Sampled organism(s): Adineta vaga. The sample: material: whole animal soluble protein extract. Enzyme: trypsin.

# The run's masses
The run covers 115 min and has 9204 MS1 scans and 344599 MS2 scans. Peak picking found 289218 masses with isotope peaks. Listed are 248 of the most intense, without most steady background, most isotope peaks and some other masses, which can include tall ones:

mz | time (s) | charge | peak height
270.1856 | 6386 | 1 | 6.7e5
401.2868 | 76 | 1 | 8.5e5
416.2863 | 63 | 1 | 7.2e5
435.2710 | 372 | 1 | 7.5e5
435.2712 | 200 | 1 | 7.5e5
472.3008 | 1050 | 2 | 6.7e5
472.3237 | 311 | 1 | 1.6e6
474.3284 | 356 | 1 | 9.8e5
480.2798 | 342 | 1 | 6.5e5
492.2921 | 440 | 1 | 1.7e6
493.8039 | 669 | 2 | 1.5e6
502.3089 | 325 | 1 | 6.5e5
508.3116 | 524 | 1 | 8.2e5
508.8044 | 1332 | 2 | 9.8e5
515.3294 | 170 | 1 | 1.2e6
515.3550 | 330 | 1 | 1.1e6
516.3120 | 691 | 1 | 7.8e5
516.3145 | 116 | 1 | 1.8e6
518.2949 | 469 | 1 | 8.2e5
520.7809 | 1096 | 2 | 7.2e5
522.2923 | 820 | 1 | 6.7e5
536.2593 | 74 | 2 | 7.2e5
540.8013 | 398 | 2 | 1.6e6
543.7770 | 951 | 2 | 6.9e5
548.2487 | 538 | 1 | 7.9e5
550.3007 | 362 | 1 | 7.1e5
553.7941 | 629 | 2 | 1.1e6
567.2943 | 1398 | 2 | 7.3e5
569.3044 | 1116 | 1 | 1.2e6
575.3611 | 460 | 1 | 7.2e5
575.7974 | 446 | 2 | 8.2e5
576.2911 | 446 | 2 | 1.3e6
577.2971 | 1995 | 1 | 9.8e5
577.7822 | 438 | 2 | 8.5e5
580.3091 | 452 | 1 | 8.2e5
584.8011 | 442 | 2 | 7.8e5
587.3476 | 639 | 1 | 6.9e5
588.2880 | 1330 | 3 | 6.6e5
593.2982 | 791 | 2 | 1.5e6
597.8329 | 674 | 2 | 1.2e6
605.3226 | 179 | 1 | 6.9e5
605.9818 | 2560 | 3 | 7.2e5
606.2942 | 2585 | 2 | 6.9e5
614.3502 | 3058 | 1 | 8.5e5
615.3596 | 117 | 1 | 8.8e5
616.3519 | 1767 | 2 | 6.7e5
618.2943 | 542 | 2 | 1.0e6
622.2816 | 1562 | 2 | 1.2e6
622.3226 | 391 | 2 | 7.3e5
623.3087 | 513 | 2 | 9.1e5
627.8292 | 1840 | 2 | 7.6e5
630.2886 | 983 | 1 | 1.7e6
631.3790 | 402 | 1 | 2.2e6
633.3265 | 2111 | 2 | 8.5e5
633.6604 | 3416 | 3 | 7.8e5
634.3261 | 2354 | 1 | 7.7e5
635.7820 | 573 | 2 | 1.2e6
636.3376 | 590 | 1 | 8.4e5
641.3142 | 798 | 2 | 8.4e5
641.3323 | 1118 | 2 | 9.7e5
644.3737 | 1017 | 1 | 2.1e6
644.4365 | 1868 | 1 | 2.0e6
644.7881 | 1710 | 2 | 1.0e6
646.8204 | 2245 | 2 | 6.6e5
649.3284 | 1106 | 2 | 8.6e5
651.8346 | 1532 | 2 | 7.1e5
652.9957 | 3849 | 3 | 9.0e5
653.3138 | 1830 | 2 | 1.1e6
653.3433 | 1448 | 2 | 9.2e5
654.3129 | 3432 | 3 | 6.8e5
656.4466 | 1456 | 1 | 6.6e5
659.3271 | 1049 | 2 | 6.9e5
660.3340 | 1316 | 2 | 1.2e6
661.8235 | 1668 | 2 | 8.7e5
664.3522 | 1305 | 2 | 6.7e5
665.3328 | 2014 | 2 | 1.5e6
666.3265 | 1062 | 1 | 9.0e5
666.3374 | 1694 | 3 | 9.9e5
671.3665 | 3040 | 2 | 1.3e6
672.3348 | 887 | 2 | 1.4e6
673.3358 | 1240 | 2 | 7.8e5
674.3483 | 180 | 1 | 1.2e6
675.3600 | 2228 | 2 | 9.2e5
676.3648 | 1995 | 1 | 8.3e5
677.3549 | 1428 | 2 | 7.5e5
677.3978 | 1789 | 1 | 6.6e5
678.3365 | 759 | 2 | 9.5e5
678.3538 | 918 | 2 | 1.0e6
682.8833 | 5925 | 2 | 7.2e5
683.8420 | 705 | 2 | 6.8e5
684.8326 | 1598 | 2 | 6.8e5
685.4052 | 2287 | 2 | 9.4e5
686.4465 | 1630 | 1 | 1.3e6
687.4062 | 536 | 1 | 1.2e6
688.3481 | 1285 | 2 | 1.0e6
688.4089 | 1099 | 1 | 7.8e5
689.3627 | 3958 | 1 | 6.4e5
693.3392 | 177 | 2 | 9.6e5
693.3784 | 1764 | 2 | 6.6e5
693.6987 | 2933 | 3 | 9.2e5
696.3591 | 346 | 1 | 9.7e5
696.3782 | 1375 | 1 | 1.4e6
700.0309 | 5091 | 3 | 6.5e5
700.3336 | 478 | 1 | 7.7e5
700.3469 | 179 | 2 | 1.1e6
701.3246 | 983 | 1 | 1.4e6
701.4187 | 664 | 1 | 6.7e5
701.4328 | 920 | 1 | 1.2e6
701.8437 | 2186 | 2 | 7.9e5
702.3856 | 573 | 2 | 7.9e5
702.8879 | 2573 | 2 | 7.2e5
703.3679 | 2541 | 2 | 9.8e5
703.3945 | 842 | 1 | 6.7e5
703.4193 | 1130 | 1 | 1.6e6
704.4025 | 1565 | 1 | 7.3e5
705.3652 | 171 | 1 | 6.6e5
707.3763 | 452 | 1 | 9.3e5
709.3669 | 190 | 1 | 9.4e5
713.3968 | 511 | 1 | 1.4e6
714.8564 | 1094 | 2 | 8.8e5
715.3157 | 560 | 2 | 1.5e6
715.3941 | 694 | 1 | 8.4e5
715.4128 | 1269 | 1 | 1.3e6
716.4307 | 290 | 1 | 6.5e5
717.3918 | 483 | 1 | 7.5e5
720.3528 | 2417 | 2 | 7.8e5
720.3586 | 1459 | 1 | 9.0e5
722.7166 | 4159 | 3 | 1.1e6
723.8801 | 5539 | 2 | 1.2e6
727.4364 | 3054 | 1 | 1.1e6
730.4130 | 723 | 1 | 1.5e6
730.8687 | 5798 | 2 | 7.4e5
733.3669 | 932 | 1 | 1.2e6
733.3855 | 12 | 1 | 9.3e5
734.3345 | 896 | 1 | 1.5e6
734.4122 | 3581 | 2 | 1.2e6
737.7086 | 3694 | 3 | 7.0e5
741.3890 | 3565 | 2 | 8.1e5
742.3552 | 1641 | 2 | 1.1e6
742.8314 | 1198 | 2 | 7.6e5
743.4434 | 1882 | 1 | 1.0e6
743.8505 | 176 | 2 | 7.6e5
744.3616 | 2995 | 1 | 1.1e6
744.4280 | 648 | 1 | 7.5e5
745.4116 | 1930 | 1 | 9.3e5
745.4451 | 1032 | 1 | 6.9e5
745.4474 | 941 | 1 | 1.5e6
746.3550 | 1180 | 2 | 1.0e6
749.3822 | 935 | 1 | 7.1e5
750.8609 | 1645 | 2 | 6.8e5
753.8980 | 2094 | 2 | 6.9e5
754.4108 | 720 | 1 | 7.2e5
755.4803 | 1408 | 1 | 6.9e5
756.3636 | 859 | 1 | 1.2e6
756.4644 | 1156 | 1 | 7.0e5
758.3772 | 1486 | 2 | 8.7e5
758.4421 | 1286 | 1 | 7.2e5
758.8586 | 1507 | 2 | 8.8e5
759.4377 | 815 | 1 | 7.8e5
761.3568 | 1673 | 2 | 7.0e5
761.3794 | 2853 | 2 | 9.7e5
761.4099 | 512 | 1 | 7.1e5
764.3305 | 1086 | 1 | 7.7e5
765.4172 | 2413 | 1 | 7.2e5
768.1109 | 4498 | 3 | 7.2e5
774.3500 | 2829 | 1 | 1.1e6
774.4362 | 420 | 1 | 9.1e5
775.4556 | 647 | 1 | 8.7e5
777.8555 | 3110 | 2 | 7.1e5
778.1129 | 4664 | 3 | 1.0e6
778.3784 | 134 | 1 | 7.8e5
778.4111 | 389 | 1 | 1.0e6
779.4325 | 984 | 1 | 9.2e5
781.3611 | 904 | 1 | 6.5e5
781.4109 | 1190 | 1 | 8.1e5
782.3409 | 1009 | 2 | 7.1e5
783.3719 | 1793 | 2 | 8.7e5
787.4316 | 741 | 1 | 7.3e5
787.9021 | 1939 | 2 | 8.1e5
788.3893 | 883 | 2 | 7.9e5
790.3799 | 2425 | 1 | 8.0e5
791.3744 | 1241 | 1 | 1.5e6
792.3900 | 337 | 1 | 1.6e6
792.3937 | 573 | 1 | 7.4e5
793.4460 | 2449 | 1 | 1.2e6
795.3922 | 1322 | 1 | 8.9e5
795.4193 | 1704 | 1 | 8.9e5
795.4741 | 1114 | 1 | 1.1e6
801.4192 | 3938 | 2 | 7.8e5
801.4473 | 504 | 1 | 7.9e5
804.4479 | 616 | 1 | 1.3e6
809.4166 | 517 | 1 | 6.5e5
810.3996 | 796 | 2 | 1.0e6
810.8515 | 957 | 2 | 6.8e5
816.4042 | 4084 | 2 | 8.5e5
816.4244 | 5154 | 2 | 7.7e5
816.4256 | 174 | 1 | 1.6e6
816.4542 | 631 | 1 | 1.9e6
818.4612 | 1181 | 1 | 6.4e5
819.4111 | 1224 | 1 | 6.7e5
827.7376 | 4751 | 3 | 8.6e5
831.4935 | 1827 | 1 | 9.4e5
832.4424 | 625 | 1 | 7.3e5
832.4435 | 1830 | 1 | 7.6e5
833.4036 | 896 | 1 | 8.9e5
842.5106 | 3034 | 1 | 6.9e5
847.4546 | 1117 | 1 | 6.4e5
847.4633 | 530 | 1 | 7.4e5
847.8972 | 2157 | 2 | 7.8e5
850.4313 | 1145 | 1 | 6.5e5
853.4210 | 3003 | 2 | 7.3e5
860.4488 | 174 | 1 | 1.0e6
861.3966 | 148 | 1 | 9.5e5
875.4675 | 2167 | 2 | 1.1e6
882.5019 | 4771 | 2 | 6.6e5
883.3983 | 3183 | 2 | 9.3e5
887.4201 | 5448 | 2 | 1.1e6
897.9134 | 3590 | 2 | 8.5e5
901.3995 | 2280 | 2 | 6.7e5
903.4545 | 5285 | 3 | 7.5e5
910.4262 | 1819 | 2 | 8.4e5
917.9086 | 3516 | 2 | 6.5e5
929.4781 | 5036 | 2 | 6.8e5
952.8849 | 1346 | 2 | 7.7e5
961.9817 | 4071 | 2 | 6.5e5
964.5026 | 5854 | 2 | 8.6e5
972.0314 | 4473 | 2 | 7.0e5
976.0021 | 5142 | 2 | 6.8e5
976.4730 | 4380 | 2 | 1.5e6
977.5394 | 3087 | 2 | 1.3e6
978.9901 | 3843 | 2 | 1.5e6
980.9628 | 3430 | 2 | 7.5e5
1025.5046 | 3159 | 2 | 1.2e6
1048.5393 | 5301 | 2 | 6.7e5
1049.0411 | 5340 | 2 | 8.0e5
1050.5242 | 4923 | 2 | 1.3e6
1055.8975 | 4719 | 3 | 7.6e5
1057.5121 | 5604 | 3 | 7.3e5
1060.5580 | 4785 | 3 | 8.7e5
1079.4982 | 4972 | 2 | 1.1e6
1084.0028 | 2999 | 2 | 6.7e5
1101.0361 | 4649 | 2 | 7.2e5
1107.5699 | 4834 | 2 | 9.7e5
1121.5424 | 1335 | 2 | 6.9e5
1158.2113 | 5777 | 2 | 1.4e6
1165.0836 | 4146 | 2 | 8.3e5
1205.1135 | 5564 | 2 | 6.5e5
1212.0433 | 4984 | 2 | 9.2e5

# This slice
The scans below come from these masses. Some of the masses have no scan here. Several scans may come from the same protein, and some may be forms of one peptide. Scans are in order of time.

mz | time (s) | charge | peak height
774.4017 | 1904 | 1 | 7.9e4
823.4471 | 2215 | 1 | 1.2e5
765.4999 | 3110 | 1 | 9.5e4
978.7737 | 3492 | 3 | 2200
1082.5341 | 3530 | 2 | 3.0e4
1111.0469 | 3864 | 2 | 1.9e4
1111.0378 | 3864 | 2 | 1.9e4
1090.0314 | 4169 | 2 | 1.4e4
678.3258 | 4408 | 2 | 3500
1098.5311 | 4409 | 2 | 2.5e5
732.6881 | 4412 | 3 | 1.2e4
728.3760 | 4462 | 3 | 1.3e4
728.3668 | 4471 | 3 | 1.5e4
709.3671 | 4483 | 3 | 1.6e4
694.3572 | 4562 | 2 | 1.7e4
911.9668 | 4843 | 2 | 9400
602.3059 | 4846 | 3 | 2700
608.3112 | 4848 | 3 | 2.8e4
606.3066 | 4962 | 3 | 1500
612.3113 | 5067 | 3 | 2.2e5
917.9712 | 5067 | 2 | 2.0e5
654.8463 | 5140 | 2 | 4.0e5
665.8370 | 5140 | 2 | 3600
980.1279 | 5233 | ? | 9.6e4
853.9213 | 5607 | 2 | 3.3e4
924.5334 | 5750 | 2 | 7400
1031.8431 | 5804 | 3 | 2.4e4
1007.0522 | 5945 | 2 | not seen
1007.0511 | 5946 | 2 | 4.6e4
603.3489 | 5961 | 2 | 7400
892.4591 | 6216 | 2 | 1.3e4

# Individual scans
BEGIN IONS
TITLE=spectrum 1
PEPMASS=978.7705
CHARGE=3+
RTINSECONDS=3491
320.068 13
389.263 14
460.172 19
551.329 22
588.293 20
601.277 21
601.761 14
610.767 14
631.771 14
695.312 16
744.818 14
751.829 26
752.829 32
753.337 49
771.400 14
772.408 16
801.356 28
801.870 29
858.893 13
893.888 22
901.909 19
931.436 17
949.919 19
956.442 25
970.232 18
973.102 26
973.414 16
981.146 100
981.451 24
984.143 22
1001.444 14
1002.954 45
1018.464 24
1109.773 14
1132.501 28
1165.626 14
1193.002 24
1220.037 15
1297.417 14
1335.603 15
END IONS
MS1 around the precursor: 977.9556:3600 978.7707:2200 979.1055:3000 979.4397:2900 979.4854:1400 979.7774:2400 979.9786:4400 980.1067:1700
Suggested sequence: IESGC[Carbamidomethyl]RPLGC[Carbamidomethyl]AWDVNSNSC[Carbamidomethyl]GYYQLK
Confidence: very likely, 90%
Assignments:
551.329 y4
771.400 y6 +GY
931.436 y7 +C[Carbamidomethyl]
1018.464 y8 +S
1132.501 y9 +N
601.277 b11++
751.829 b13++ +WD
801.356 b14++ +V
901.909 b16++ +NS
1001.444 y8-NH3
601.761 y10-NH3++
893.888 y15-H2O++
949.919 b17-H2O++
973.102 parent-NH3+++

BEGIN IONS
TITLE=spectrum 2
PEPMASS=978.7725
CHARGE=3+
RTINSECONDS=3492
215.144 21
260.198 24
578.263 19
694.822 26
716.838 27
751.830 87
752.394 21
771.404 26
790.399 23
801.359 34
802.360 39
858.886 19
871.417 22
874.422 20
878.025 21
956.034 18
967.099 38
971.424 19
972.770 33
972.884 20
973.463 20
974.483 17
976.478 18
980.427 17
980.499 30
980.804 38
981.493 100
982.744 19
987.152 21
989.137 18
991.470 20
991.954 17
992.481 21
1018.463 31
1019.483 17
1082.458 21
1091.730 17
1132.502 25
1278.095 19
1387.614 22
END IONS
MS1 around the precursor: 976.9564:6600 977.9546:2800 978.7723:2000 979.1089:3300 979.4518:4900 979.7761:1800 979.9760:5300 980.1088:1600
Same precursor as scan 1 and at about the same time. The peaks in common include scan 1's b13++, b14++, y6, y8 and y9.
Suggested sequence: IESGC[Carbamidomethyl]RPLGC[Carbamidomethyl]AWDVNSNSC[Carbamidomethyl]GYYQLK
Confidence: very likely, 90%
Assignments:
260.198 y2 +LK
771.404 y6
1018.463 y8 +SC[Carbamidomethyl]
1132.502 y9 +N
716.838 y12++ +VNS
1387.614 b12
751.830 b13++ +D
801.359 b14++ +V
1082.458 b19++
858.886 y14-NH3++
972.770 parent-H2O+++

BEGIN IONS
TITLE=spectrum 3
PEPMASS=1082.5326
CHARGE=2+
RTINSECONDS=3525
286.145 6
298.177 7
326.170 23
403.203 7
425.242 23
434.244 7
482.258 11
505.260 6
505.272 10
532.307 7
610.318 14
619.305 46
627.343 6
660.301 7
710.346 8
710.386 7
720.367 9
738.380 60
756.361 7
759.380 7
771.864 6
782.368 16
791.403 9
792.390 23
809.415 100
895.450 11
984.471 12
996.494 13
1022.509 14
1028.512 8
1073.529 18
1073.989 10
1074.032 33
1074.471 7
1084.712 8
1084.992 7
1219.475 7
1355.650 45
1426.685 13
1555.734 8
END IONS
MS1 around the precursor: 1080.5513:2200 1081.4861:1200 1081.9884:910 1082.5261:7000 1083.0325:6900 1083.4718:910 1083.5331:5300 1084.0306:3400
Suggested sequence: PVEVGQQAPDFTLYNTEQK
Confidence: near certain, 99%
Assignments:
505.260 y4
619.305 y5 +N
782.368 y6 +Y
895.450 y7 +L
996.494 y8 +T
1355.650 y11 +PDF
1426.685 y12 +A
984.471 y17++
326.170 b3 +PVE
425.242 b4 +V
482.258 b5 +G
610.318 b6 +Q
738.380 b7 +Q
809.415 b8 +A
720.367 b7-H2O
791.403 b8-H2O
792.390 b8-NH3
298.177 a3
710.386 a7
1073.529 parent-H2O++
1074.032 parent-H2O++ isotope

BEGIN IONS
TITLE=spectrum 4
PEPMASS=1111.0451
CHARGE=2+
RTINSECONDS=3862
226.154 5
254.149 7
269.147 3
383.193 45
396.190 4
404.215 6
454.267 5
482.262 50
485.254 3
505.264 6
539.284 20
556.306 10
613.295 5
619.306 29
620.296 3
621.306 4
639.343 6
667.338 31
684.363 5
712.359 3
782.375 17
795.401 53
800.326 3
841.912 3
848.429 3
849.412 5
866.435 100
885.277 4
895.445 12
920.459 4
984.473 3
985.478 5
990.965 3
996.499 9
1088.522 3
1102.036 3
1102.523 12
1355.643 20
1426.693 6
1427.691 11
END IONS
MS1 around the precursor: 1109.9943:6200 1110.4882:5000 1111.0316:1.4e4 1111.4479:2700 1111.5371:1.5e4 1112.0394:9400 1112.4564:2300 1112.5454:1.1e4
Suggested sequence: [Acetyl]-PVEIGQEAPDFTLYNTEQK
Confidence: very likely, 90%
Assignments:
404.215 y3 +EQK
505.264 y4 +T
619.306 y5 +N
782.375 y6 +Y
895.445 y7 +L
996.499 y8 +T
1355.643 y11 +PDF
1426.693 y12 +A
795.401 b7
866.435 b8 +A
848.429 b8-H2O
849.412 b8-NH3
1102.036 parent-H2O++
1102.523 parent-NH3++

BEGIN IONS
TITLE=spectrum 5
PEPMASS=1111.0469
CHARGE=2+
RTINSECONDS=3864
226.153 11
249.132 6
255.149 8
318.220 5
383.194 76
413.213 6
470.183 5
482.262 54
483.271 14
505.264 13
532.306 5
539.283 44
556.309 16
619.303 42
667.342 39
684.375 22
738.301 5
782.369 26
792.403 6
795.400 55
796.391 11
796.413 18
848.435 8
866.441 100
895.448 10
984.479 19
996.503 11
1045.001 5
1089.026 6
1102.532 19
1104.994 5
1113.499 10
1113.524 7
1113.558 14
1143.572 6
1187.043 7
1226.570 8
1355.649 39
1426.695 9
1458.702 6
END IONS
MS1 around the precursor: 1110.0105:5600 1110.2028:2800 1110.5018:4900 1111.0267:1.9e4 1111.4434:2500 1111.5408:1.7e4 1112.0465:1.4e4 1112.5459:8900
Same precursor as scan 4 and at about the same time. Shared peaks include that scan's b8, y4, y5, y6, y7, y8, y11 and y12.
Suggested sequence: [Acetyl]-PVEIGQEAPDFTLYNTEQK
Confidence: very likely, 90%
Assignments:
505.264 y4
619.303 y5 +N
782.369 y6 +Y
895.448 y7 +L
996.503 y8 +T
1143.572 y9 +F
1355.649 y11 +PD
1426.695 y12 +A
795.400 b7
866.441 b8 +A
1102.532 parent-NH3++

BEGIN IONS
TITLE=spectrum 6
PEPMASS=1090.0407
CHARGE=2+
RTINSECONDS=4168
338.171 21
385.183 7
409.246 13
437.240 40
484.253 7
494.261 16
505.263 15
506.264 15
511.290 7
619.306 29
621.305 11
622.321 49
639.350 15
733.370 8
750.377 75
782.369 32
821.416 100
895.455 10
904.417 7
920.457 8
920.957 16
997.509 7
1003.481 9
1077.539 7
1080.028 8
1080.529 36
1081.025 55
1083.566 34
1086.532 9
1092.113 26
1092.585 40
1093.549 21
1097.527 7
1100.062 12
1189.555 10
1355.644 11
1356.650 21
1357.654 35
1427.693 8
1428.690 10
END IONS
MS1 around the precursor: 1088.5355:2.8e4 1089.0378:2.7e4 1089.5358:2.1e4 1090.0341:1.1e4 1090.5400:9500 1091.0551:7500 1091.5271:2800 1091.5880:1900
Against scan 4, this peptide measures about 42.01 Da lighter. Shared peaks include that scan's y4, y5, y6, y7 and y11.
Suggested sequence: PVEIGQEAPDFTLYNTEQK
Confidence: very likely, 90%
Assignments:
505.263 y4
619.306 y5 +N
782.369 y6 +Y
895.455 y7 +L
1355.644 y11
1081.025 parent-H2O++

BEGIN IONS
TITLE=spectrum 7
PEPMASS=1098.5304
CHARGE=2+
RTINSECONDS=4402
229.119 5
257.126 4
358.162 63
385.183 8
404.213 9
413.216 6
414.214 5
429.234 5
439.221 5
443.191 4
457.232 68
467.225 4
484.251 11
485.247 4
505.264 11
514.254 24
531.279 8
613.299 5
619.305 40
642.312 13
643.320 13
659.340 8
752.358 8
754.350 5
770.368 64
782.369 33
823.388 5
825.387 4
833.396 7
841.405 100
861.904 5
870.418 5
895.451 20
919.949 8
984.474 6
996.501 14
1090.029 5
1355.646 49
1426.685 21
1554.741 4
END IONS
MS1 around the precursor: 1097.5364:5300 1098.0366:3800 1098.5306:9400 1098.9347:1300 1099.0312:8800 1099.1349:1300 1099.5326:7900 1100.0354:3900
Suggested sequence: [Acetyl]-SVEVGQQAPDFTLYNTEQK
Confidence: near certain, 99%
Assignments:
404.213 y3 +EQK
505.264 y4 +T
619.305 y5 +N
782.369 y6 +Y
895.451 y7 +L
996.501 y8 +T
1355.646 y11 +PDF
1426.685 y12 +A
1554.741 y13 +Q
870.418 y15++ +GQ
919.949 y16++ +V
984.474 y17++ +E
229.119 b2 +[Acetyl]-SV
358.162 b3 +E
457.232 b4 +V
514.254 b5 +G
642.312 b6 +Q
770.368 b7 +Q
841.405 b8 +A
833.396 y14-NH3++
861.904 y15-NH3++
439.221 b4-H2O
752.358 b7-H2O
823.388 b8-H2O
429.234 a4
1090.029 parent-NH3++
257.126 int(QQ)
385.183 int(GQQA)
413.216 int(VGQQ)

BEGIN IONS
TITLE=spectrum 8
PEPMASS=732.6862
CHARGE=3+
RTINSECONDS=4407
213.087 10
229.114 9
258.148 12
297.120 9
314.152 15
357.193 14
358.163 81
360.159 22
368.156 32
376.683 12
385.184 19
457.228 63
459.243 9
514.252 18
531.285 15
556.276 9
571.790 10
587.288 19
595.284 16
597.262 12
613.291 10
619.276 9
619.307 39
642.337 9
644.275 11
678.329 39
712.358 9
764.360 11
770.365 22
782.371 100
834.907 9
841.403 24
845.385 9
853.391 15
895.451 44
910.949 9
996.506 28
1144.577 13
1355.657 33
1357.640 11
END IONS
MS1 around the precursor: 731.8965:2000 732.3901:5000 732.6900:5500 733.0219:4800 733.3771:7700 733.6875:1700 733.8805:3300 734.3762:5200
Same neutral mass as scan 7, in a different charge state and at about the same time. Recurring here: that scan's b5, b7, b8, y5, y6, y7, y8 and y11.
Suggested sequence: [Acetyl]-SVEVGQQAPDFTLYNTEQK
Confidence: near certain, 99%
Assignments:
619.307 y5
782.371 y6 +Y
895.451 y7 +L
996.506 y8 +T
1355.657 y11 +PDF
678.329 y11++
229.114 b2 +[Acetyl]-SV
358.163 b3 +E
457.228 b4 +V
514.252 b5 +G
770.365 b7 +QQ
841.403 b8 +A
258.148 y2-NH3
764.360 y6-H2O
910.949 y16-H2O++
213.087 int(PD)
360.159 int(PDF)
385.184 int(GQQA)

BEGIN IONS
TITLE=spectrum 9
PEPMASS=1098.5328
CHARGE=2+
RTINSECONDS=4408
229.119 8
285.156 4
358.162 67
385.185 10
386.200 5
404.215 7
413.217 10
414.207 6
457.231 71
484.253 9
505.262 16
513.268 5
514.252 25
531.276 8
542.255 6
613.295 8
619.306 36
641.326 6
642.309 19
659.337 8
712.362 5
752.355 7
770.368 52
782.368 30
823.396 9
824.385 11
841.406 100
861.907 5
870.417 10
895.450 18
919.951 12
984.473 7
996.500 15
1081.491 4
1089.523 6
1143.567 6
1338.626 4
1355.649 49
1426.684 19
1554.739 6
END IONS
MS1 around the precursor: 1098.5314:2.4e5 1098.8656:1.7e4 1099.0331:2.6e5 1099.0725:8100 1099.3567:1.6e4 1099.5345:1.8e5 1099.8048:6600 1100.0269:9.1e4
Same precursor as scan 7 and at about the same time. Recurring here: that scan's y7, y8, y11, y12, y13, y15++, y16++ and y17++.
Suggested sequence: [Acetyl]-SVEVGQQAPDFTLYNTEQK
Confidence: near certain, 99%
Assignments:
404.215 y3 +EQK
505.262 y4 +T
619.306 y5 +N
782.368 y6 +Y
895.450 y7 +L
996.500 y8 +T
1143.567 y9 +F
1355.649 y11 +PD
1426.684 y12 +A
1554.739 y13 +Q
870.417 y15++ +GQ
919.951 y16++ +V
984.473 y17++ +E
229.119 b2 +[Acetyl]-SV
358.162 b3 +E
457.231 b4 +V
514.252 b5 +G
642.309 b6 +Q
770.368 b7 +Q
841.406 b8 +A
386.200 y3-H2O
1338.626 y11-NH3
861.907 y15-NH3++
752.355 b7-H2O
823.396 b8-H2O
824.385 b8-NH3
1089.523 parent-H2O++
285.156 int(VGQ)
385.185 int(GQQA)
413.217 int(VGQQ)

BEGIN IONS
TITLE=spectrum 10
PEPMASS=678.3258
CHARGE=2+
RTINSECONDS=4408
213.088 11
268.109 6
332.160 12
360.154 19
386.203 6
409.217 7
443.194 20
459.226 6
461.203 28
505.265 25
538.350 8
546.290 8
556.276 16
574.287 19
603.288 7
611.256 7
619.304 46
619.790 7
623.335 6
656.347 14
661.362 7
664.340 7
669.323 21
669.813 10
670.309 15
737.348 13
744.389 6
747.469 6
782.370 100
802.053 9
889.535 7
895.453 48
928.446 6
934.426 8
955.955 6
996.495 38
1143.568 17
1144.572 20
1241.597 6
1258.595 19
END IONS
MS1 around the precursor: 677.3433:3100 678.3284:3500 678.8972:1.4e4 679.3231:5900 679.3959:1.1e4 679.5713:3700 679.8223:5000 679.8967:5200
Compared with scan 3, the neutral mass is about 808.41 Da lighter. Recurring here: that scan's y4, y5, y6, y7 and y8.
Suggested sequence: PDFTLYNTEQK
Confidence: near certain, 99%
Assignments:
505.265 y4
619.304 y5 +N
782.370 y6 +Y
895.453 y7 +L
996.495 y8 +T
1143.568 y9 +F
1258.595 y10 +D
213.088 b2 +PD
360.154 b3 +F
461.203 b4 +T
574.287 b5 +L
737.348 b6 +Y
386.203 y3-H2O
443.194 b4-H2O
556.276 b5-H2O
934.426 b8-H2O
332.160 a3
546.290 a5
669.323 parent-H2O++
669.813 parent-NH3++
670.309 parent-NH3++ isotope
1144.572 y9 isotope

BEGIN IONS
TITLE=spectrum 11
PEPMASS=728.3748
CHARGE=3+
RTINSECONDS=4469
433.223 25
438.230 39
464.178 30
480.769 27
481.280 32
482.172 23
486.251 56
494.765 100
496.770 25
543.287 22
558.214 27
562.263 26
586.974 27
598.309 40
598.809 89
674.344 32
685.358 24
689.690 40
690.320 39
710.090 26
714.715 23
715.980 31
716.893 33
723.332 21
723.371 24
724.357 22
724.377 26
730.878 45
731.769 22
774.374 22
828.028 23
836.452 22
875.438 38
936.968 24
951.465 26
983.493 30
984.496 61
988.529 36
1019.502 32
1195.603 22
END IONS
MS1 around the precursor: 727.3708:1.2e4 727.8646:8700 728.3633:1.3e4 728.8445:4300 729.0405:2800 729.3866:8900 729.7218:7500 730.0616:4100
Suggested sequence: FREEQK[Carbamidomethyl]LPFDLLSDFNK
Confidence: very likely, 90%
Assignments:
723.371 y6
836.452 y7 +L
951.465 y8 +D
1195.603 y10 +PF
598.309 y10++
433.223 b3 +FRE
562.263 b4 +E
690.320 b5 +Q
875.438 b6 +K[Carbamidomethyl]
438.230 b6++
988.529 b7 +L
494.765 b7++
543.287 b8++ +P
674.344 b10++ +FD
730.878 b11++ +L
486.251 b7-NH3++
464.178 int(SDFN)

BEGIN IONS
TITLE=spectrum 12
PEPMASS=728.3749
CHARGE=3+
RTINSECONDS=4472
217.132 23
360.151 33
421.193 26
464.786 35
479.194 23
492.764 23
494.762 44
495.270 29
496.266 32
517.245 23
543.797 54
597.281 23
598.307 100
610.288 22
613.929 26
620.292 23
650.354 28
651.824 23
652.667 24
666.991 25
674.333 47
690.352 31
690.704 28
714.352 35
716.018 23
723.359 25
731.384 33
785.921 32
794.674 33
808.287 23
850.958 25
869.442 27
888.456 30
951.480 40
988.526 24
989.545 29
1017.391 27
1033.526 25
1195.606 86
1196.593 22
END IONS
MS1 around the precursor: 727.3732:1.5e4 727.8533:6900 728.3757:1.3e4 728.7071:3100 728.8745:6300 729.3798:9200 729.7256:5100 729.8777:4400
Suggested sequence: FREEQK[Carbamidomethyl]LPFDLLSDFNK
Confidence: long shot, 30%
Other contenders: something unlisted [likely, 70%]
Assignments:
610.288 y5
723.359 y6 +L
951.480 y8 +DL
1195.606 y10 +PF
598.307 y10++
988.526 b7
494.762 b7++
674.333 b10++ +PFD
888.456 b14++

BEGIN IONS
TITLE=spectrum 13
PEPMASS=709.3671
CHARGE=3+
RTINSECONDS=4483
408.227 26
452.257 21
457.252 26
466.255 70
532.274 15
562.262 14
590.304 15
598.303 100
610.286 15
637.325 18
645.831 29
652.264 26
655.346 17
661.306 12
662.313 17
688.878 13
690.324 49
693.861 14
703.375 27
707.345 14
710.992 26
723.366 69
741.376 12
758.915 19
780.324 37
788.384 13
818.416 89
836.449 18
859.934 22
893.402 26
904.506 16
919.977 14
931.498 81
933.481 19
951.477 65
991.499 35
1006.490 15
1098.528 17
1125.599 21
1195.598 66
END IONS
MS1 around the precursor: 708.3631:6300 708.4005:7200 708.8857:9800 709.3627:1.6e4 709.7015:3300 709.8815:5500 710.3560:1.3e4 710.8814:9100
Compared with scan 11, the neutral mass is about 57.02 Da lighter. The peaks in common include scan 11's b4, b5, y6, y7, y8, y10 and y10++. Moved by the same mass, divided by the ion's charge: scan 11's b6 to 818.416, b7 to 931.498, b7++ to 466.255, b10++ to 645.831.
Suggested sequence: FREEQKLPFDLLSDFNK
Confidence: near certain, 99%
Assignments:
408.227 y3 +FNK
610.286 y5 +SD
723.366 y6 +L
836.449 y7 +L
951.477 y8 +D
1098.528 y9 +F
1195.598 y10 +P
598.303 y10++
562.262 b4
690.324 b5 +Q
818.416 b6 +K
931.498 b7 +L
466.255 b7++
645.831 b10++ +PFD
758.915 b12++ +LL
859.934 b14++ +SD
933.481 b15++ +F
457.252 b7-H2O++
637.325 b10-NH3++
693.861 b11-NH3++
703.375 parent-H2O+++

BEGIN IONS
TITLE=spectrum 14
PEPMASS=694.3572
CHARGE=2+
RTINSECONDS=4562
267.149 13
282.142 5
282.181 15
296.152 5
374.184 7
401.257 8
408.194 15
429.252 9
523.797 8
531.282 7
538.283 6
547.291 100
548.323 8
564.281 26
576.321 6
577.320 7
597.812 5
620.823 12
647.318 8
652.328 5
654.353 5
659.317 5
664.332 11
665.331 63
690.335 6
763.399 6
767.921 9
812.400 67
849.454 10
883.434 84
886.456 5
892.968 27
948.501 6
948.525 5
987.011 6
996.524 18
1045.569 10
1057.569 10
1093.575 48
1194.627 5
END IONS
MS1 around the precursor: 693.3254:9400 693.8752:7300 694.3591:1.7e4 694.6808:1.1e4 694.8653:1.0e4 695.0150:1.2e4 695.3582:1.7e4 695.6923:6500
Suggested sequence: FFPLAFTGVC[Carbamidomethyl]TK
Confidence: near certain, 99%
Assignments:
408.194 y3 +C[Carbamidomethyl]TK
564.281 y5 +GV
665.331 y6 +T
812.400 y7 +F
883.434 y8 +A
996.524 y9 +L
1093.575 y10 +P
547.291 y10++
620.823 y11++ +F
576.321 b5
647.318 y6-H2O
538.283 y10-H2O++
374.184 b3-H2O
267.149 a2
548.323 a5
282.181 int(PLA)
429.252 int(FPLA)

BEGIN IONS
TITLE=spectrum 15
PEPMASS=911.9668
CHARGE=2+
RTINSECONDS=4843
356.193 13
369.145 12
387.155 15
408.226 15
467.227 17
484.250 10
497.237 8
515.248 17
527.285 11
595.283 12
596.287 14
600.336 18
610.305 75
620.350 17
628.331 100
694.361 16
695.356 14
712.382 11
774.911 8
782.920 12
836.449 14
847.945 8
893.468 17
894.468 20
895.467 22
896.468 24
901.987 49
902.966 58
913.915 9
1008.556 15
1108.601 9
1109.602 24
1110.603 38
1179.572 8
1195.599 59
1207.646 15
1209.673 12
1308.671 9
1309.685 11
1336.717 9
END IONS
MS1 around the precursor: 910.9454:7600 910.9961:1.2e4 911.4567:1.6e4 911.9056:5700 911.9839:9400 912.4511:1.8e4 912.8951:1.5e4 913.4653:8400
Relative to scan 13, this peptide measures about 303.16 Da lighter. Shared peaks include that scan's y3, y7 and y10. Moved by the same mass: scan 13's b5 to 387.155 (b3 here), b6 to 515.248 (b4 here), b7 to 628.331 (b5 here).
Suggested sequence: EEQKLPFDLLSDFNK
Confidence: very likely, 90%
Assignments:
408.226 y3 +FNK
836.449 y7
1195.599 y10 +PFD
1308.671 y11 +L
782.920 y13++ +QK
387.155 b3 +EEQ
515.248 b4 +K
628.331 b5 +L
369.145 b3-H2O
497.237 b4-H2O
600.336 a5
902.966 parent-H2O++
1309.685 y11 isotope

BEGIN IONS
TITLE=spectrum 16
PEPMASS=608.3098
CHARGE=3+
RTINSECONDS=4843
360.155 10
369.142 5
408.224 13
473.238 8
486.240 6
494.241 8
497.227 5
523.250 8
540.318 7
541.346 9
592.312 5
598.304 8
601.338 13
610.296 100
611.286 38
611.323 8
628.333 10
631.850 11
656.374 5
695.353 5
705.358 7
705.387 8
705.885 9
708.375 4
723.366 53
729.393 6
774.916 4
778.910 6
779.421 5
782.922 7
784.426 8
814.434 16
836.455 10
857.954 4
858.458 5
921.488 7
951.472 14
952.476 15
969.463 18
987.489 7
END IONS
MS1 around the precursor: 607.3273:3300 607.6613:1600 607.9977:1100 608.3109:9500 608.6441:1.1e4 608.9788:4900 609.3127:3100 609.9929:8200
The same neutral mass as scan 15, in a different charge state and at about the same time. Shared peaks include that scan's b5, y3, y7 and y13++.
Suggested sequence: EEQKLPFDLLSDFNK
Confidence: near certain, 99%
Assignments:
408.224 y3 +FNK
523.250 y4 +D
723.366 y6 +LS
836.455 y7 +L
951.472 y8 +D
598.304 y10++ +PF
782.922 y13++ +QKL
628.333 b5
987.489 b8 +PFD
494.241 b8++
705.358 y6-H2O
369.142 b3-H2O
497.227 b4-H2O
969.463 b8-H2O
360.155 int(PFD)
473.238 int(LPFD)
952.476 y8 isotope

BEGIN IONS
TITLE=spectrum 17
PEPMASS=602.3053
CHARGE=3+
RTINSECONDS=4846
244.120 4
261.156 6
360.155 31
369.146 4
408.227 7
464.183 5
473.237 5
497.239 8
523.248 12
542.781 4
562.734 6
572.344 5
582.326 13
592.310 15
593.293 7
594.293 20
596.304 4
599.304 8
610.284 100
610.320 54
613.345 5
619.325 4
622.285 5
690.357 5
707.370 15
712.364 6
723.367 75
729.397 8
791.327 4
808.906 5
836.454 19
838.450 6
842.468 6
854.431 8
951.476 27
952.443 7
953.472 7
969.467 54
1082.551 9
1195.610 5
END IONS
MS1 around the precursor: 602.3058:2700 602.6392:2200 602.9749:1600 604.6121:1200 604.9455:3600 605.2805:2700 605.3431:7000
Against scan 16, this peptide measures about 18.01 Da lighter. The peaks in common include scan 16's y3, y4, y6, y7 and y8. Shifted by that mass: that scan's b5 to 610.320, b8 to 969.467.
Suggested sequence: EE[Dehydrated]QKLPFDLLSDFNK
Confidence: toss-up, 55%
Other contenders: E[Dehydrated]EQKLPFDLLSDFNK [long shot, 35%]; something unlisted [long shot, 10%]
Assignments (best match):
261.156 y2 +NK
408.227 y3 +F
523.248 y4 +D
610.284 y5 +S
723.367 y6 +L
836.454 y7 +L
951.476 y8 +D
1195.610 y10 +PF
838.450 y14++
369.146 b3 +EE[Dehydrated]Q
497.239 b4 +K
610.320 b5 +L
707.370 b6 +P
854.431 b7 +F
969.467 b8 +D
1082.551 b9 +L
592.310 b5-H2O
593.293 b5-NH3
690.357 b6-NH3
952.443 b8-NH3
582.326 a5
596.304 parent-H2O+++
360.155 int(PFD)
473.237 int(LPFD)

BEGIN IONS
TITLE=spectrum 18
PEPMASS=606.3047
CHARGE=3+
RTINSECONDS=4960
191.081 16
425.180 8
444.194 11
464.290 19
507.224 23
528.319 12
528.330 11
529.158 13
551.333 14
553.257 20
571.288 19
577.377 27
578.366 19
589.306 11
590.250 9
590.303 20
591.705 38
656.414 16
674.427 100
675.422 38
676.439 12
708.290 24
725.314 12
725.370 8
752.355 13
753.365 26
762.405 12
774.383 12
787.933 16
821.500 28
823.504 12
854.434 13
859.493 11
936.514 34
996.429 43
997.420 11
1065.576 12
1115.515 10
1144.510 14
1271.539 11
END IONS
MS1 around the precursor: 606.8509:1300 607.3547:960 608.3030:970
Suggested sequence: KYN[Ammonia-loss]SLYEDFPLFGLK
Confidence: long shot, 35%
Other contenders: something unlisted [likely, 65%]
Assignments:
464.290 y4
577.377 y5 +L
674.427 y6 +P
821.500 y7 +F
936.514 y8 +D
1065.576 y9 +E
589.306 b5
752.355 b6 +Y
996.429 b8 +ED
571.288 b5-H2O
528.319 int(PLFGL)

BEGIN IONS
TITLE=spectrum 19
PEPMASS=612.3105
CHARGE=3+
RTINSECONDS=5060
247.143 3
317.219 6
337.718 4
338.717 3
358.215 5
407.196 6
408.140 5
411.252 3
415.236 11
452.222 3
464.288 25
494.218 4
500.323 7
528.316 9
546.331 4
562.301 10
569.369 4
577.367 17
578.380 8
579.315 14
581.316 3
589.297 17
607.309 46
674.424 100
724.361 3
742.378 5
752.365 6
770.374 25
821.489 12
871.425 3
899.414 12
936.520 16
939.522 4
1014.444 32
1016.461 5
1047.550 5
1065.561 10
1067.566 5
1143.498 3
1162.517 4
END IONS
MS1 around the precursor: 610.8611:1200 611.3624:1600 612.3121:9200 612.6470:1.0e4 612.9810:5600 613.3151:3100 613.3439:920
Suggested sequence: KYN[Deamidated]SLYEDFPLFGLK
Confidence: very likely, 95%
Assignments:
317.219 y3 +GLK
464.288 y4 +F
577.367 y5 +L
674.424 y6 +P
337.718 y6++
821.489 y7 +F
411.252 y7++
936.520 y8 +D
1065.561 y9 +E
407.196 b3 +KYN[Deamidated]
607.309 b5 +SL
770.374 b6 +Y
899.414 b7 +E
1014.444 b8 +D
1047.550 y9-H2O
589.297 b5-H2O
752.365 b6-H2O
1143.498 b9-H2O
579.315 a5
742.378 a6
871.425 a7
358.215 int(FPL)
408.140 int(YED)
415.236 int(PLFG)
528.316 int(PLFGL)

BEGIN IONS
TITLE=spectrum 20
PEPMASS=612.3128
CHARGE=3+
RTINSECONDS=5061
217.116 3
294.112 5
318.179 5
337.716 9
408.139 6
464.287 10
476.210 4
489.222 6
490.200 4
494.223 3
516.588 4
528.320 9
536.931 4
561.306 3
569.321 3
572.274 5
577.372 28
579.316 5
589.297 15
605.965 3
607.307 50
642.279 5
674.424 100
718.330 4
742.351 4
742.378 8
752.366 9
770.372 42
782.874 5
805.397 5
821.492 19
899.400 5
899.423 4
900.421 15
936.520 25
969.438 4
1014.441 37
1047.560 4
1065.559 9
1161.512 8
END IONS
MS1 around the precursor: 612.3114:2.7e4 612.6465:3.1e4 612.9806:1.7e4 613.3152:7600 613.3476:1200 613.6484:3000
The same precursor as scan 19 and at about the same time. Recurring here: scan 19's b8, y4, y5, y6, y6++, y7, y8 and y9.
Suggested sequence: KYN[Deamidated]SLYEDFPLFGLK
Confidence: very likely, 95%
Assignments:
464.287 y4
577.372 y5 +L
674.424 y6 +P
337.716 y6++
821.492 y7 +F
936.520 y8 +D
1065.559 y9 +E
494.223 b4
607.307 b5 +L
770.372 b6 +Y
899.423 b7 +E
1014.441 b8 +D
1161.512 b9 +F
1047.560 y9-H2O
476.210 b4-H2O
589.297 b5-H2O
752.366 b6-H2O
579.316 a5
742.378 a6
318.179 int(LFG)
408.139 int(YED)
528.320 int(PLFGL)

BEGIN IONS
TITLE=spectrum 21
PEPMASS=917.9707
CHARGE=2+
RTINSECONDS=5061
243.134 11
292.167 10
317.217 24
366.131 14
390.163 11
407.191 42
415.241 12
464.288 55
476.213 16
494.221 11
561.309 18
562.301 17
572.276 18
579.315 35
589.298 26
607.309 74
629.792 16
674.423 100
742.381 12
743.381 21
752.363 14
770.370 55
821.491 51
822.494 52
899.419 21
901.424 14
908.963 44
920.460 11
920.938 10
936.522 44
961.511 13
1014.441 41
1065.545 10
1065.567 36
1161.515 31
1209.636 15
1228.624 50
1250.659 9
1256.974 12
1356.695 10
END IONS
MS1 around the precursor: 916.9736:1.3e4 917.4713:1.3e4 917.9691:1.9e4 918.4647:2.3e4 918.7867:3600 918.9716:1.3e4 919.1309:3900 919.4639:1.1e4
Same neutral mass as scan 20, at another charge and at about the same time. The peaks in common include scan 20's b7, b8, b9, y4, y6, y7, y8 and y9.
Suggested sequence: KYN[Deamidated]SLYEDFPLFGLK
Confidence: near certain, 99%
Assignments:
317.217 y3 +GLK
464.288 y4 +F
674.423 y6 +PL
821.491 y7 +F
936.522 y8 +D
1065.567 y9 +E
1228.624 y10 +Y
292.167 b2 +KY
407.191 b3 +N[Deamidated]
494.221 b4 +S
607.309 b5 +L
770.370 b6 +Y
899.419 b7 +E
1014.441 b8 +D
1161.515 b9 +F
629.792 b10++ +P
390.163 b3-NH3
476.213 b4-H2O
589.298 b5-H2O
752.363 b6-H2O
579.315 a5
742.381 a6
908.963 parent-H2O++
366.131 int(YN[Deamidated]S)
822.494 y7 isotope

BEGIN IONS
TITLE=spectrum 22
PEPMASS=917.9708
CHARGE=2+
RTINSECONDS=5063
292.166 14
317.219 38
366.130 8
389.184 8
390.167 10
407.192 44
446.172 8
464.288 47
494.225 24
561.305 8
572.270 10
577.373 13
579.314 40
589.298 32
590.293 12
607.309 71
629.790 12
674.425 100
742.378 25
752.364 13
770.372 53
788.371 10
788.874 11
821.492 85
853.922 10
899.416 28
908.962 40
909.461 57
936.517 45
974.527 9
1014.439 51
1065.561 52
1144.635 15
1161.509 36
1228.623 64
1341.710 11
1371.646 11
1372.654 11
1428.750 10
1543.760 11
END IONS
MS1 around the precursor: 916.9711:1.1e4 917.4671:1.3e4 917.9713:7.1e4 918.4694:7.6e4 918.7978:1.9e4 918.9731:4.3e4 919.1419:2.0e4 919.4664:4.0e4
The same precursor as scan 21 and at about the same time. Recurring here: scan 21's b10++, y3, y4, y6, y7, y8, y9 and y10.
Suggested sequence: KYN[Deamidated]SLYEDFPLFGLK
Confidence: near certain, 99%
Assignments:
317.219 y3 +GLK
464.288 y4 +F
577.373 y5 +L
674.425 y6 +P
821.492 y7 +F
936.517 y8 +D
1065.561 y9 +E
1228.623 y10 +Y
1341.710 y11 +L
1428.750 y12 +S
1543.760 y13 +N[Deamidated]
853.922 y14++ +Y
292.166 b2 +KY
407.192 b3 +N[Deamidated]
494.225 b4 +S
607.309 b5 +L
770.372 b6 +Y
899.416 b7 +E
1014.439 b8 +D
1161.509 b9 +F
629.790 b10++ +P
1371.646 b11 +L
788.371 b13++ +FG
389.184 b3-H2O
390.167 b3-NH3
589.298 b5-H2O
752.364 b6-H2O
579.314 a5
742.378 a6
908.962 parent-H2O++
909.461 parent-NH3++
366.130 int(YN[Deamidated]S)
788.874 b13++ isotope
1372.654 b11 isotope

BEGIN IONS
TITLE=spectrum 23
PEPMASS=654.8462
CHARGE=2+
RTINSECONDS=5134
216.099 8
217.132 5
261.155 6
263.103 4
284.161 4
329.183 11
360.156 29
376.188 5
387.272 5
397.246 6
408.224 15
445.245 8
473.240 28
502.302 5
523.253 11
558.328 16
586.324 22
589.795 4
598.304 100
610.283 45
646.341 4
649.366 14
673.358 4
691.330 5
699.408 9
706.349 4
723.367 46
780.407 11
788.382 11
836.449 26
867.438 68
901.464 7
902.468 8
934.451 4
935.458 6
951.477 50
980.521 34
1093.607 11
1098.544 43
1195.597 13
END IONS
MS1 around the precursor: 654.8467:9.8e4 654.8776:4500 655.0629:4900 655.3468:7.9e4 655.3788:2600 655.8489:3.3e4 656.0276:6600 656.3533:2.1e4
Compared with scan 16, this peptide measures about 514.23 Da lighter. Shared peaks include that scan's y3, y4, y6, y7, y8 and y10++.
Suggested sequence: LPFDLLSDFNK
Confidence: near certain, 99%
Assignments:
261.155 y2 +NK
408.224 y3 +F
523.253 y4 +D
610.283 y5 +S
723.367 y6 +L
836.449 y7 +L
951.477 y8 +D
1098.544 y9 +F
1195.597 y10 +P
598.304 y10++
473.240 b4
586.324 b5 +L
699.408 b6 +L
901.464 b8 +SD
934.451 y8-NH3
589.795 y10-NH3++
445.245 a4
558.328 a5
263.103 int(FD)
360.156 int(PFD)
376.188 int(FDL)
673.358 int(PFDLLS)
902.468 b8 isotope

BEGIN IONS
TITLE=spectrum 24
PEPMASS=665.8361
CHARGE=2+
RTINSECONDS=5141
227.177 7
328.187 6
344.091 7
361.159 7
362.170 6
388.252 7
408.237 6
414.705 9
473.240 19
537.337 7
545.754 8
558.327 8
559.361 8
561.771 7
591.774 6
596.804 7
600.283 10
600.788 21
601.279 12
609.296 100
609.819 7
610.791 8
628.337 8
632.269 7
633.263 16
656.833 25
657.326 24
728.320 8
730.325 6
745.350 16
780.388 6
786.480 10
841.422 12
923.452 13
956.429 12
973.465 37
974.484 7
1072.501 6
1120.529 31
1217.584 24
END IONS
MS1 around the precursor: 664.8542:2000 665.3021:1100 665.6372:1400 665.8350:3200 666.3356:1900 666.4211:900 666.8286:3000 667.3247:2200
Relative to scan 23, this peptide measures about 21.98 Da heavier. Recurring here: scan 23's b4. Moved by the same mass: that scan's b8 to 923.452, y5 to 632.269, y6 to 745.350, y8 to 973.465, y9 to 1120.529.
Suggested sequence: LPFDLLSDFNK plus a sodium ion in place of a proton (+21.982 Da), site not determined
Confidence: very likely, 90%
Assignments:
632.269 y5
745.350 y6 +L
973.465 y8 +DL
1120.529 y9 +F
1217.584 y10 +P
609.296 y10++
473.240 b4
923.452 b8
728.320 y6-NH3
956.429 y8-NH3
600.788 y10-NH3++
656.833 parent-H2O++
657.326 parent-NH3++
227.177 int(LL)

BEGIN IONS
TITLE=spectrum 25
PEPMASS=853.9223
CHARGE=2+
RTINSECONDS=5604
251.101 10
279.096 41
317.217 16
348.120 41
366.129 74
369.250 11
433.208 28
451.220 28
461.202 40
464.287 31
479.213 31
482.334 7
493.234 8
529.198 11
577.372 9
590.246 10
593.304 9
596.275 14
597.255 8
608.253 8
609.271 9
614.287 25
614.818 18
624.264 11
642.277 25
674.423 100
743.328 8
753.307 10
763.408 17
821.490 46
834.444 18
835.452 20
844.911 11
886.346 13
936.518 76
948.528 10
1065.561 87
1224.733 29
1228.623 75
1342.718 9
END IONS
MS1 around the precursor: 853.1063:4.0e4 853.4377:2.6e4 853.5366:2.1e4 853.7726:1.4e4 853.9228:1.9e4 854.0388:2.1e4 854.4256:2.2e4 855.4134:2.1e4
Compared with scan 19, this peptide measures about 128.08 Da lighter. The peaks in common include that scan's y3, y4, y5, y6, y7, y8 and y9. Moved by the same mass: scan 19's b8 to 886.346 (b7 here).
Suggested sequence: YN[Deamidated]SLYEDFPLFGLK
Confidence: very likely, 95%
Assignments:
317.217 y3 +GLK
464.287 y4 +F
577.372 y5 +L
674.423 y6 +P
821.490 y7 +F
936.518 y8 +D
1065.561 y9 +E
1228.623 y10 +Y
614.818 y10++
279.096 b2 +YN[Deamidated]
366.129 b3 +S
479.213 b4 +L
642.277 b5 +Y
886.346 b7 +ED
348.120 b3-H2O
461.202 b4-H2O
624.264 b5-H2O
753.307 b6-H2O
251.101 a2
451.220 a4
844.911 parent-H2O++

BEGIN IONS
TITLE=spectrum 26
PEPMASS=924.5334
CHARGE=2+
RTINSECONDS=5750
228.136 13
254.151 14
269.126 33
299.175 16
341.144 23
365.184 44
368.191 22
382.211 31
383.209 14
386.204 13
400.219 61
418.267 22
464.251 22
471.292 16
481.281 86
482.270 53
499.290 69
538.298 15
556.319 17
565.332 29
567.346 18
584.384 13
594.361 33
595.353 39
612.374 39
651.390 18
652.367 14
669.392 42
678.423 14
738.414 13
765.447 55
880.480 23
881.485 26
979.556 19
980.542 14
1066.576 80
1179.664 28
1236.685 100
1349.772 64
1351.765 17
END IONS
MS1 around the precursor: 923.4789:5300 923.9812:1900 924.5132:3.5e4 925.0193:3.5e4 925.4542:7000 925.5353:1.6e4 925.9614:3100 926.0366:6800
Suggested sequence: LNATVIGISVDSLFTLGK
Confidence: likely, 70%
Other contenders: something unlisted [long shot, 30%]
Assignments:
418.267 y4
565.332 y5 +F
678.423 y6 +L
765.447 y7 +S
880.480 y8 +D
979.556 y9 +V
1066.576 y10 +S
1179.664 y11 +I
1236.685 y12 +G
1349.772 y13 +I
228.136 b2 +LN
299.175 b3 +A
400.219 b4 +T
499.290 b5 +V
612.374 b6 +I
669.392 b7 +G
382.211 b4-H2O
481.281 b5-H2O
482.270 b5-NH3
594.361 b6-H2O
595.353 b6-NH3
651.390 b7-H2O
652.367 b7-NH3
471.292 a5
386.204 int(NATV)
881.485 y8 isotope

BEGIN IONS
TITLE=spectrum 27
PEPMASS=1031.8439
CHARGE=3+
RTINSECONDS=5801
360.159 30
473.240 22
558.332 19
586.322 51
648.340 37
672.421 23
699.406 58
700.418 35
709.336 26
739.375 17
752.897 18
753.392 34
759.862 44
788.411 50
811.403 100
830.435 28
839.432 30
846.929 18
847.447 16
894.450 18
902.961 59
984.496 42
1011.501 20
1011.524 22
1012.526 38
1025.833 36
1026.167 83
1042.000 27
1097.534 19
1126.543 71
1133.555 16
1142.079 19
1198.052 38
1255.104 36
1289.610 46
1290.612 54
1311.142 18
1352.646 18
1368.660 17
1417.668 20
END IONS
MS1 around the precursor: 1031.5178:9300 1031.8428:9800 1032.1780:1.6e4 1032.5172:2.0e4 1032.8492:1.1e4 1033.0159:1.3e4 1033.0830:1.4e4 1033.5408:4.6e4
Relative to scan 23, this peptide measures about 1784.83 Da heavier. Recurring here: scan 23's b4, b5 and b6.
Suggested sequence: LPFDLLSDFNKDVATKYDSLYEQFPK
Confidence: very likely, 90%
Assignments:
648.340 y5
811.403 y6 +Y
1011.524 y8 +SL
1126.543 y9 +D
1289.610 y10 +Y
1198.052 y20++
1311.142 y22++ +LL
1368.660 y23++ +D
473.240 b4
586.322 b5 +L
699.406 b6 +L
752.897 b13++
788.411 b14++ +A
902.961 b16++ +TK
984.496 b17++ +Y
1142.079 b20++ +DSL
894.450 b16-NH3++
1133.555 b20-NH3++
558.332 a5
1025.833 parent-H2O+++
1026.167 parent-NH3+++
1290.612 y10 isotope

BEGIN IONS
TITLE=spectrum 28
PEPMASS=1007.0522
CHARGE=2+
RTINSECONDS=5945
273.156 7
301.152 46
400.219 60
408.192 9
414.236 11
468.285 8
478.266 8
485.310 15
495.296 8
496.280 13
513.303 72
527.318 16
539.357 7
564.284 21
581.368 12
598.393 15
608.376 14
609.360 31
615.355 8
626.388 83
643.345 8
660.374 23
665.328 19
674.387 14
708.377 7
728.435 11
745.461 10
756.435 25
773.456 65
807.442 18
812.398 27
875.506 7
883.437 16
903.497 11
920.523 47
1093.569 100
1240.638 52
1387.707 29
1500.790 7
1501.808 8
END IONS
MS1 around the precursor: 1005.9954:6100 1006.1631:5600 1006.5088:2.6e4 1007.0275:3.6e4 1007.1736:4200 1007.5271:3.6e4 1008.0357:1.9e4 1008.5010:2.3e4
Against scan 14, the neutral mass is about 625.39 Da heavier. The peaks in common include scan 14's y3, y5, y6, y7, y8 and y10.
Suggested sequence: SNVVLLFFPLAFTGVC[Carbamidomethyl]TK
Confidence: near certain, 99%
Assignments:
408.192 y3 +C[Carbamidomethyl]TK
564.284 y5 +GV
665.328 y6 +T
812.398 y7 +F
883.437 y8 +A
1093.569 y10 +PL
1240.638 y11 +F
1387.707 y12 +F
1500.790 y13 +L
807.442 y14++ +L
301.152 b3 +SNV
400.219 b4 +V
513.303 b5 +L
626.388 b6 +L
773.456 b7 +F
920.523 b8 +F
495.296 b5-H2O
496.280 b5-NH3
608.376 b6-H2O
609.360 b6-NH3
756.435 b7-NH3
903.497 b8-NH3
273.156 a3
485.310 a5
598.393 a6
745.461 a7

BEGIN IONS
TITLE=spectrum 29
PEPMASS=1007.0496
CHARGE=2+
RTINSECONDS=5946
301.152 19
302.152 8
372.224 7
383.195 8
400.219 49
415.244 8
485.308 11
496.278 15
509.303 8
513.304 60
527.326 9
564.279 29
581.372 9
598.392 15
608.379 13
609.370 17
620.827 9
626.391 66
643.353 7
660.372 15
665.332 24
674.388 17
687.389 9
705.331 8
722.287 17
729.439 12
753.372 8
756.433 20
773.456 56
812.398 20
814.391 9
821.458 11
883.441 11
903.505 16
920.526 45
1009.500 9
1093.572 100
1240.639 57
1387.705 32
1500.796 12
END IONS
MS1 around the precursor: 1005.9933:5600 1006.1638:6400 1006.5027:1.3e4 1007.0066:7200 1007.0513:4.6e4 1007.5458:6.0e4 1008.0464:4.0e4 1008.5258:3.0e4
The same precursor as scan 28 and at about the same time. Recurring here: scan 28's y5, y6, y7, y8, y10, y11, y12 and y13.
Suggested sequence: SNVVLLFFPLAFTGVC[Carbamidomethyl]TK
Confidence: near certain, 99%
Assignments:
564.279 y5
665.332 y6 +T
812.398 y7 +F
883.441 y8 +A
1093.572 y10 +PL
1240.639 y11 +F
620.827 y11++
1387.705 y12 +F
1500.796 y13 +L
301.152 b3 +SNV
400.219 b4 +V
513.304 b5 +L
626.391 b6 +L
773.456 b7 +F
920.526 b8 +F
383.195 b4-NH3
496.278 b5-NH3
608.379 b6-H2O
609.370 b6-NH3
756.433 b7-NH3
903.505 b8-NH3
372.224 a4
485.308 a5
598.392 a6

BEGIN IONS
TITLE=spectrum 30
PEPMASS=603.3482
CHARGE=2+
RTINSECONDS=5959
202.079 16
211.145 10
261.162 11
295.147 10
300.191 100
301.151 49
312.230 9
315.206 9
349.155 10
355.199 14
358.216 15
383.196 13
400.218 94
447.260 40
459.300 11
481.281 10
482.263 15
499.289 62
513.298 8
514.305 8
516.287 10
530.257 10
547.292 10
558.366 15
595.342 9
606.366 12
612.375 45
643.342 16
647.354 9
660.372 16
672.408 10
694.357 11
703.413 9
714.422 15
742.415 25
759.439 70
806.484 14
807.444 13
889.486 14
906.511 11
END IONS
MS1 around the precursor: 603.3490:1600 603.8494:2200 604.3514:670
Suggested sequence: SNVVVLFFPLA
Confidence: near certain, 99%
Assignments:
300.191 y3 +PLA
447.260 y4 +F
806.484 y7 +VLF
202.079 b2 +SN
301.151 b3 +V
400.218 b4 +V
499.289 b5 +V
612.375 b6 +L
759.439 b7 +F
906.511 b8 +F
383.196 b4-NH3
481.281 b5-H2O
482.263 b5-NH3
595.342 b6-NH3
742.415 b7-NH3
889.486 b8-NH3
211.145 int(PL)
261.162 int(LF)
295.147 int(FF)
312.230 int(VVL)
459.300 int(VVLF)

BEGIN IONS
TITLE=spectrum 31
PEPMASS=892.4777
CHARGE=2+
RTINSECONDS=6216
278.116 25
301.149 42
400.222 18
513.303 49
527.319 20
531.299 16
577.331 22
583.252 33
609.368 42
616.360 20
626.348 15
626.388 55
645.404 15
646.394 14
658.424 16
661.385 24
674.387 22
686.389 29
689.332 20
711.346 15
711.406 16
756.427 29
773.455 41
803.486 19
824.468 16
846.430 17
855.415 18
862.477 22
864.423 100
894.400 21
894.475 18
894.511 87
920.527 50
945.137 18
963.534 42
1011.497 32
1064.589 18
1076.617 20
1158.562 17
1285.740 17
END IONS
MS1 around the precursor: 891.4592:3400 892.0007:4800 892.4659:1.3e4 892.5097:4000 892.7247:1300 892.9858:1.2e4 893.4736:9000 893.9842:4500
Relative to scan 29, this peptide measures about 229.14 Da lighter. Recurring here: scan 29's b3, b4, b5, b6, b7 and b8. Shifted by that mass: that scan's y7 to 583.252 (y5 here), y10 to 864.423 (y8 here), y11 to 1011.497 (y9 here), y12 to 1158.562 (y10 here).
Suggested sequence: SNVVLLFFPLAFTGVC[Carbamidomethyl]
Confidence: near certain, 99%
Assignments:
278.116 y2 +VC[Carbamidomethyl]
583.252 y5 +FTG
864.423 y8 +PLA
1011.497 y9 +F
1158.562 y10 +F
301.149 b3 +SNV
400.222 b4 +V
513.303 b5 +L
626.388 b6 +L
773.455 b7 +F
920.527 b8 +F
846.430 y8-H2O
609.368 b6-NH3
756.427 b7-NH3

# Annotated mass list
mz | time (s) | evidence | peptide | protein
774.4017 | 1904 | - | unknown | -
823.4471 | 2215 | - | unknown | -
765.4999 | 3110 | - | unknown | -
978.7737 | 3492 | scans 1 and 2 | IESGC[Carbamidomethyl]RPLGC[Carbamidomethyl]AWDVNSNSC[Carbamidomethyl]GYYQLK | lysozyme (A0A815ETG1)
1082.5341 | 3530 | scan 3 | PVEVGQQAPDFTLYNTEQK | Thioredoxin domain-containing protein (A0A814NVY3)
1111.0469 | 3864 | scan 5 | [Acetyl]-PVEIGQEAPDFTLYNTEQK | a variant or close relative of Thioredoxin domain-containing protein (A0A814NVY3)
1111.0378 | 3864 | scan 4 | [Acetyl]-PVEIGQEAPDFTLYNTEQK | a variant or close relative of Thioredoxin domain-containing protein (A0A814NVY3)
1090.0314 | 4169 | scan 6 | PVEIGQEAPDFTLYNTEQK | a variant or close relative of Thioredoxin domain-containing protein (A0A814NVY3)
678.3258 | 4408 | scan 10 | PDFTLYNTEQK | Thioredoxin domain-containing protein (A0A814NVY3)
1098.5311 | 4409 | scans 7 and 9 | [Acetyl]-SVEVGQQAPDFTLYNTEQK | a variant or close relative of Thioredoxin domain-containing protein (A0A814NVY3)
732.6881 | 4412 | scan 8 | [Acetyl]-SVEVGQQAPDFTLYNTEQK | a variant or close relative of Thioredoxin domain-containing protein (A0A814NVY3)
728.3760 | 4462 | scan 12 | FREEQK[Carbamidomethyl]LPFDLLSDFNK (only a guess) | Thioredoxin domain-containing protein (A0A814NVY3), if the peptide is right
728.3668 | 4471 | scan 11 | FREEQK[Carbamidomethyl]LPFDLLSDFNK | Thioredoxin domain-containing protein (A0A814NVY3)
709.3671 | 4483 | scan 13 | FREEQKLPFDLLSDFNK | Thioredoxin domain-containing protein (A0A814NVY3)
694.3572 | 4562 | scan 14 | FFPLAFTGVC[Carbamidomethyl]TK | Thioredoxin domain-containing protein (A0A814NVY3)
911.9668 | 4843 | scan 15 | EEQKLPFDLLSDFNK | Thioredoxin domain-containing protein (A0A814NVY3)
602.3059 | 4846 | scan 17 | EE[Dehydrated]QKLPFDLLSDFNK (site uncertain) | Thioredoxin domain-containing protein (A0A814NVY3)
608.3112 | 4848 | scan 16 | EEQKLPFDLLSDFNK | Thioredoxin domain-containing protein (A0A814NVY3)
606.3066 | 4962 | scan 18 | KYN[Ammonia-loss]SLYEDFPLFGLK (only a guess) | a variant or close relative of Thioredoxin domain-containing protein (A0A814NVY3), if the peptide is right
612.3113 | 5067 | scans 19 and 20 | KYN[Deamidated]SLYEDFPLFGLK | a variant or close relative of Thioredoxin domain-containing protein (A0A814NVY3)
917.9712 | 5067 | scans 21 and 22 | KYN[Deamidated]SLYEDFPLFGLK | a variant or close relative of Thioredoxin domain-containing protein (A0A814NVY3)
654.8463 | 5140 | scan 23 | LPFDLLSDFNK | Thioredoxin domain-containing protein (A0A814NVY3)
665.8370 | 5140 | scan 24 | LPFDLLSDFNK, carrying a sodium ion in place of a proton (+21.982 Da) at an undetermined site | Thioredoxin domain-containing protein (A0A814NVY3)
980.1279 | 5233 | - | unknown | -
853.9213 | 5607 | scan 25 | YN[Deamidated]SLYEDFPLFGLK | a variant or close relative of Thioredoxin domain-containing protein (A0A814NVY3)
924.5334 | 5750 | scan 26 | LNATVIGISVDSLFTLGK (uncertain) | -
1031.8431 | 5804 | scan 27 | LPFDLLSDFNKDVATKYDSLYEQFPK | Thioredoxin domain-containing protein (A0A814NVY3)
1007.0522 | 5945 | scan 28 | SNVVLLFFPLAFTGVC[Carbamidomethyl]TK | Thioredoxin domain-containing protein (A0A814NVY3)
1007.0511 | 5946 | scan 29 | SNVVLLFFPLAFTGVC[Carbamidomethyl]TK | Thioredoxin domain-containing protein (A0A814NVY3)
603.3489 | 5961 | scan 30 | SNVVVLFFPLA | a variant or close relative of Thioredoxin domain-containing protein (A0A814NVY3)
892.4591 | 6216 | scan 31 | SNVVLLFFPLAFTGVC[Carbamidomethyl] | Thioredoxin domain-containing protein (A0A814NVY3)

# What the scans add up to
- Scans 3, 4, 5, 6, 7, 8, 9, 10, 11, 13, 14, 15, 16, 17, 19, 20, 21, 22, 23, 24, 25, 27, 28, 29, 30 and 31: 14 peptides of Thioredoxin domain-containing protein (XAT740_LOCUS18163, A0A814NVY3, Adineta ricciae) or of its close relatives. Scans 12 and 18 may belong here too.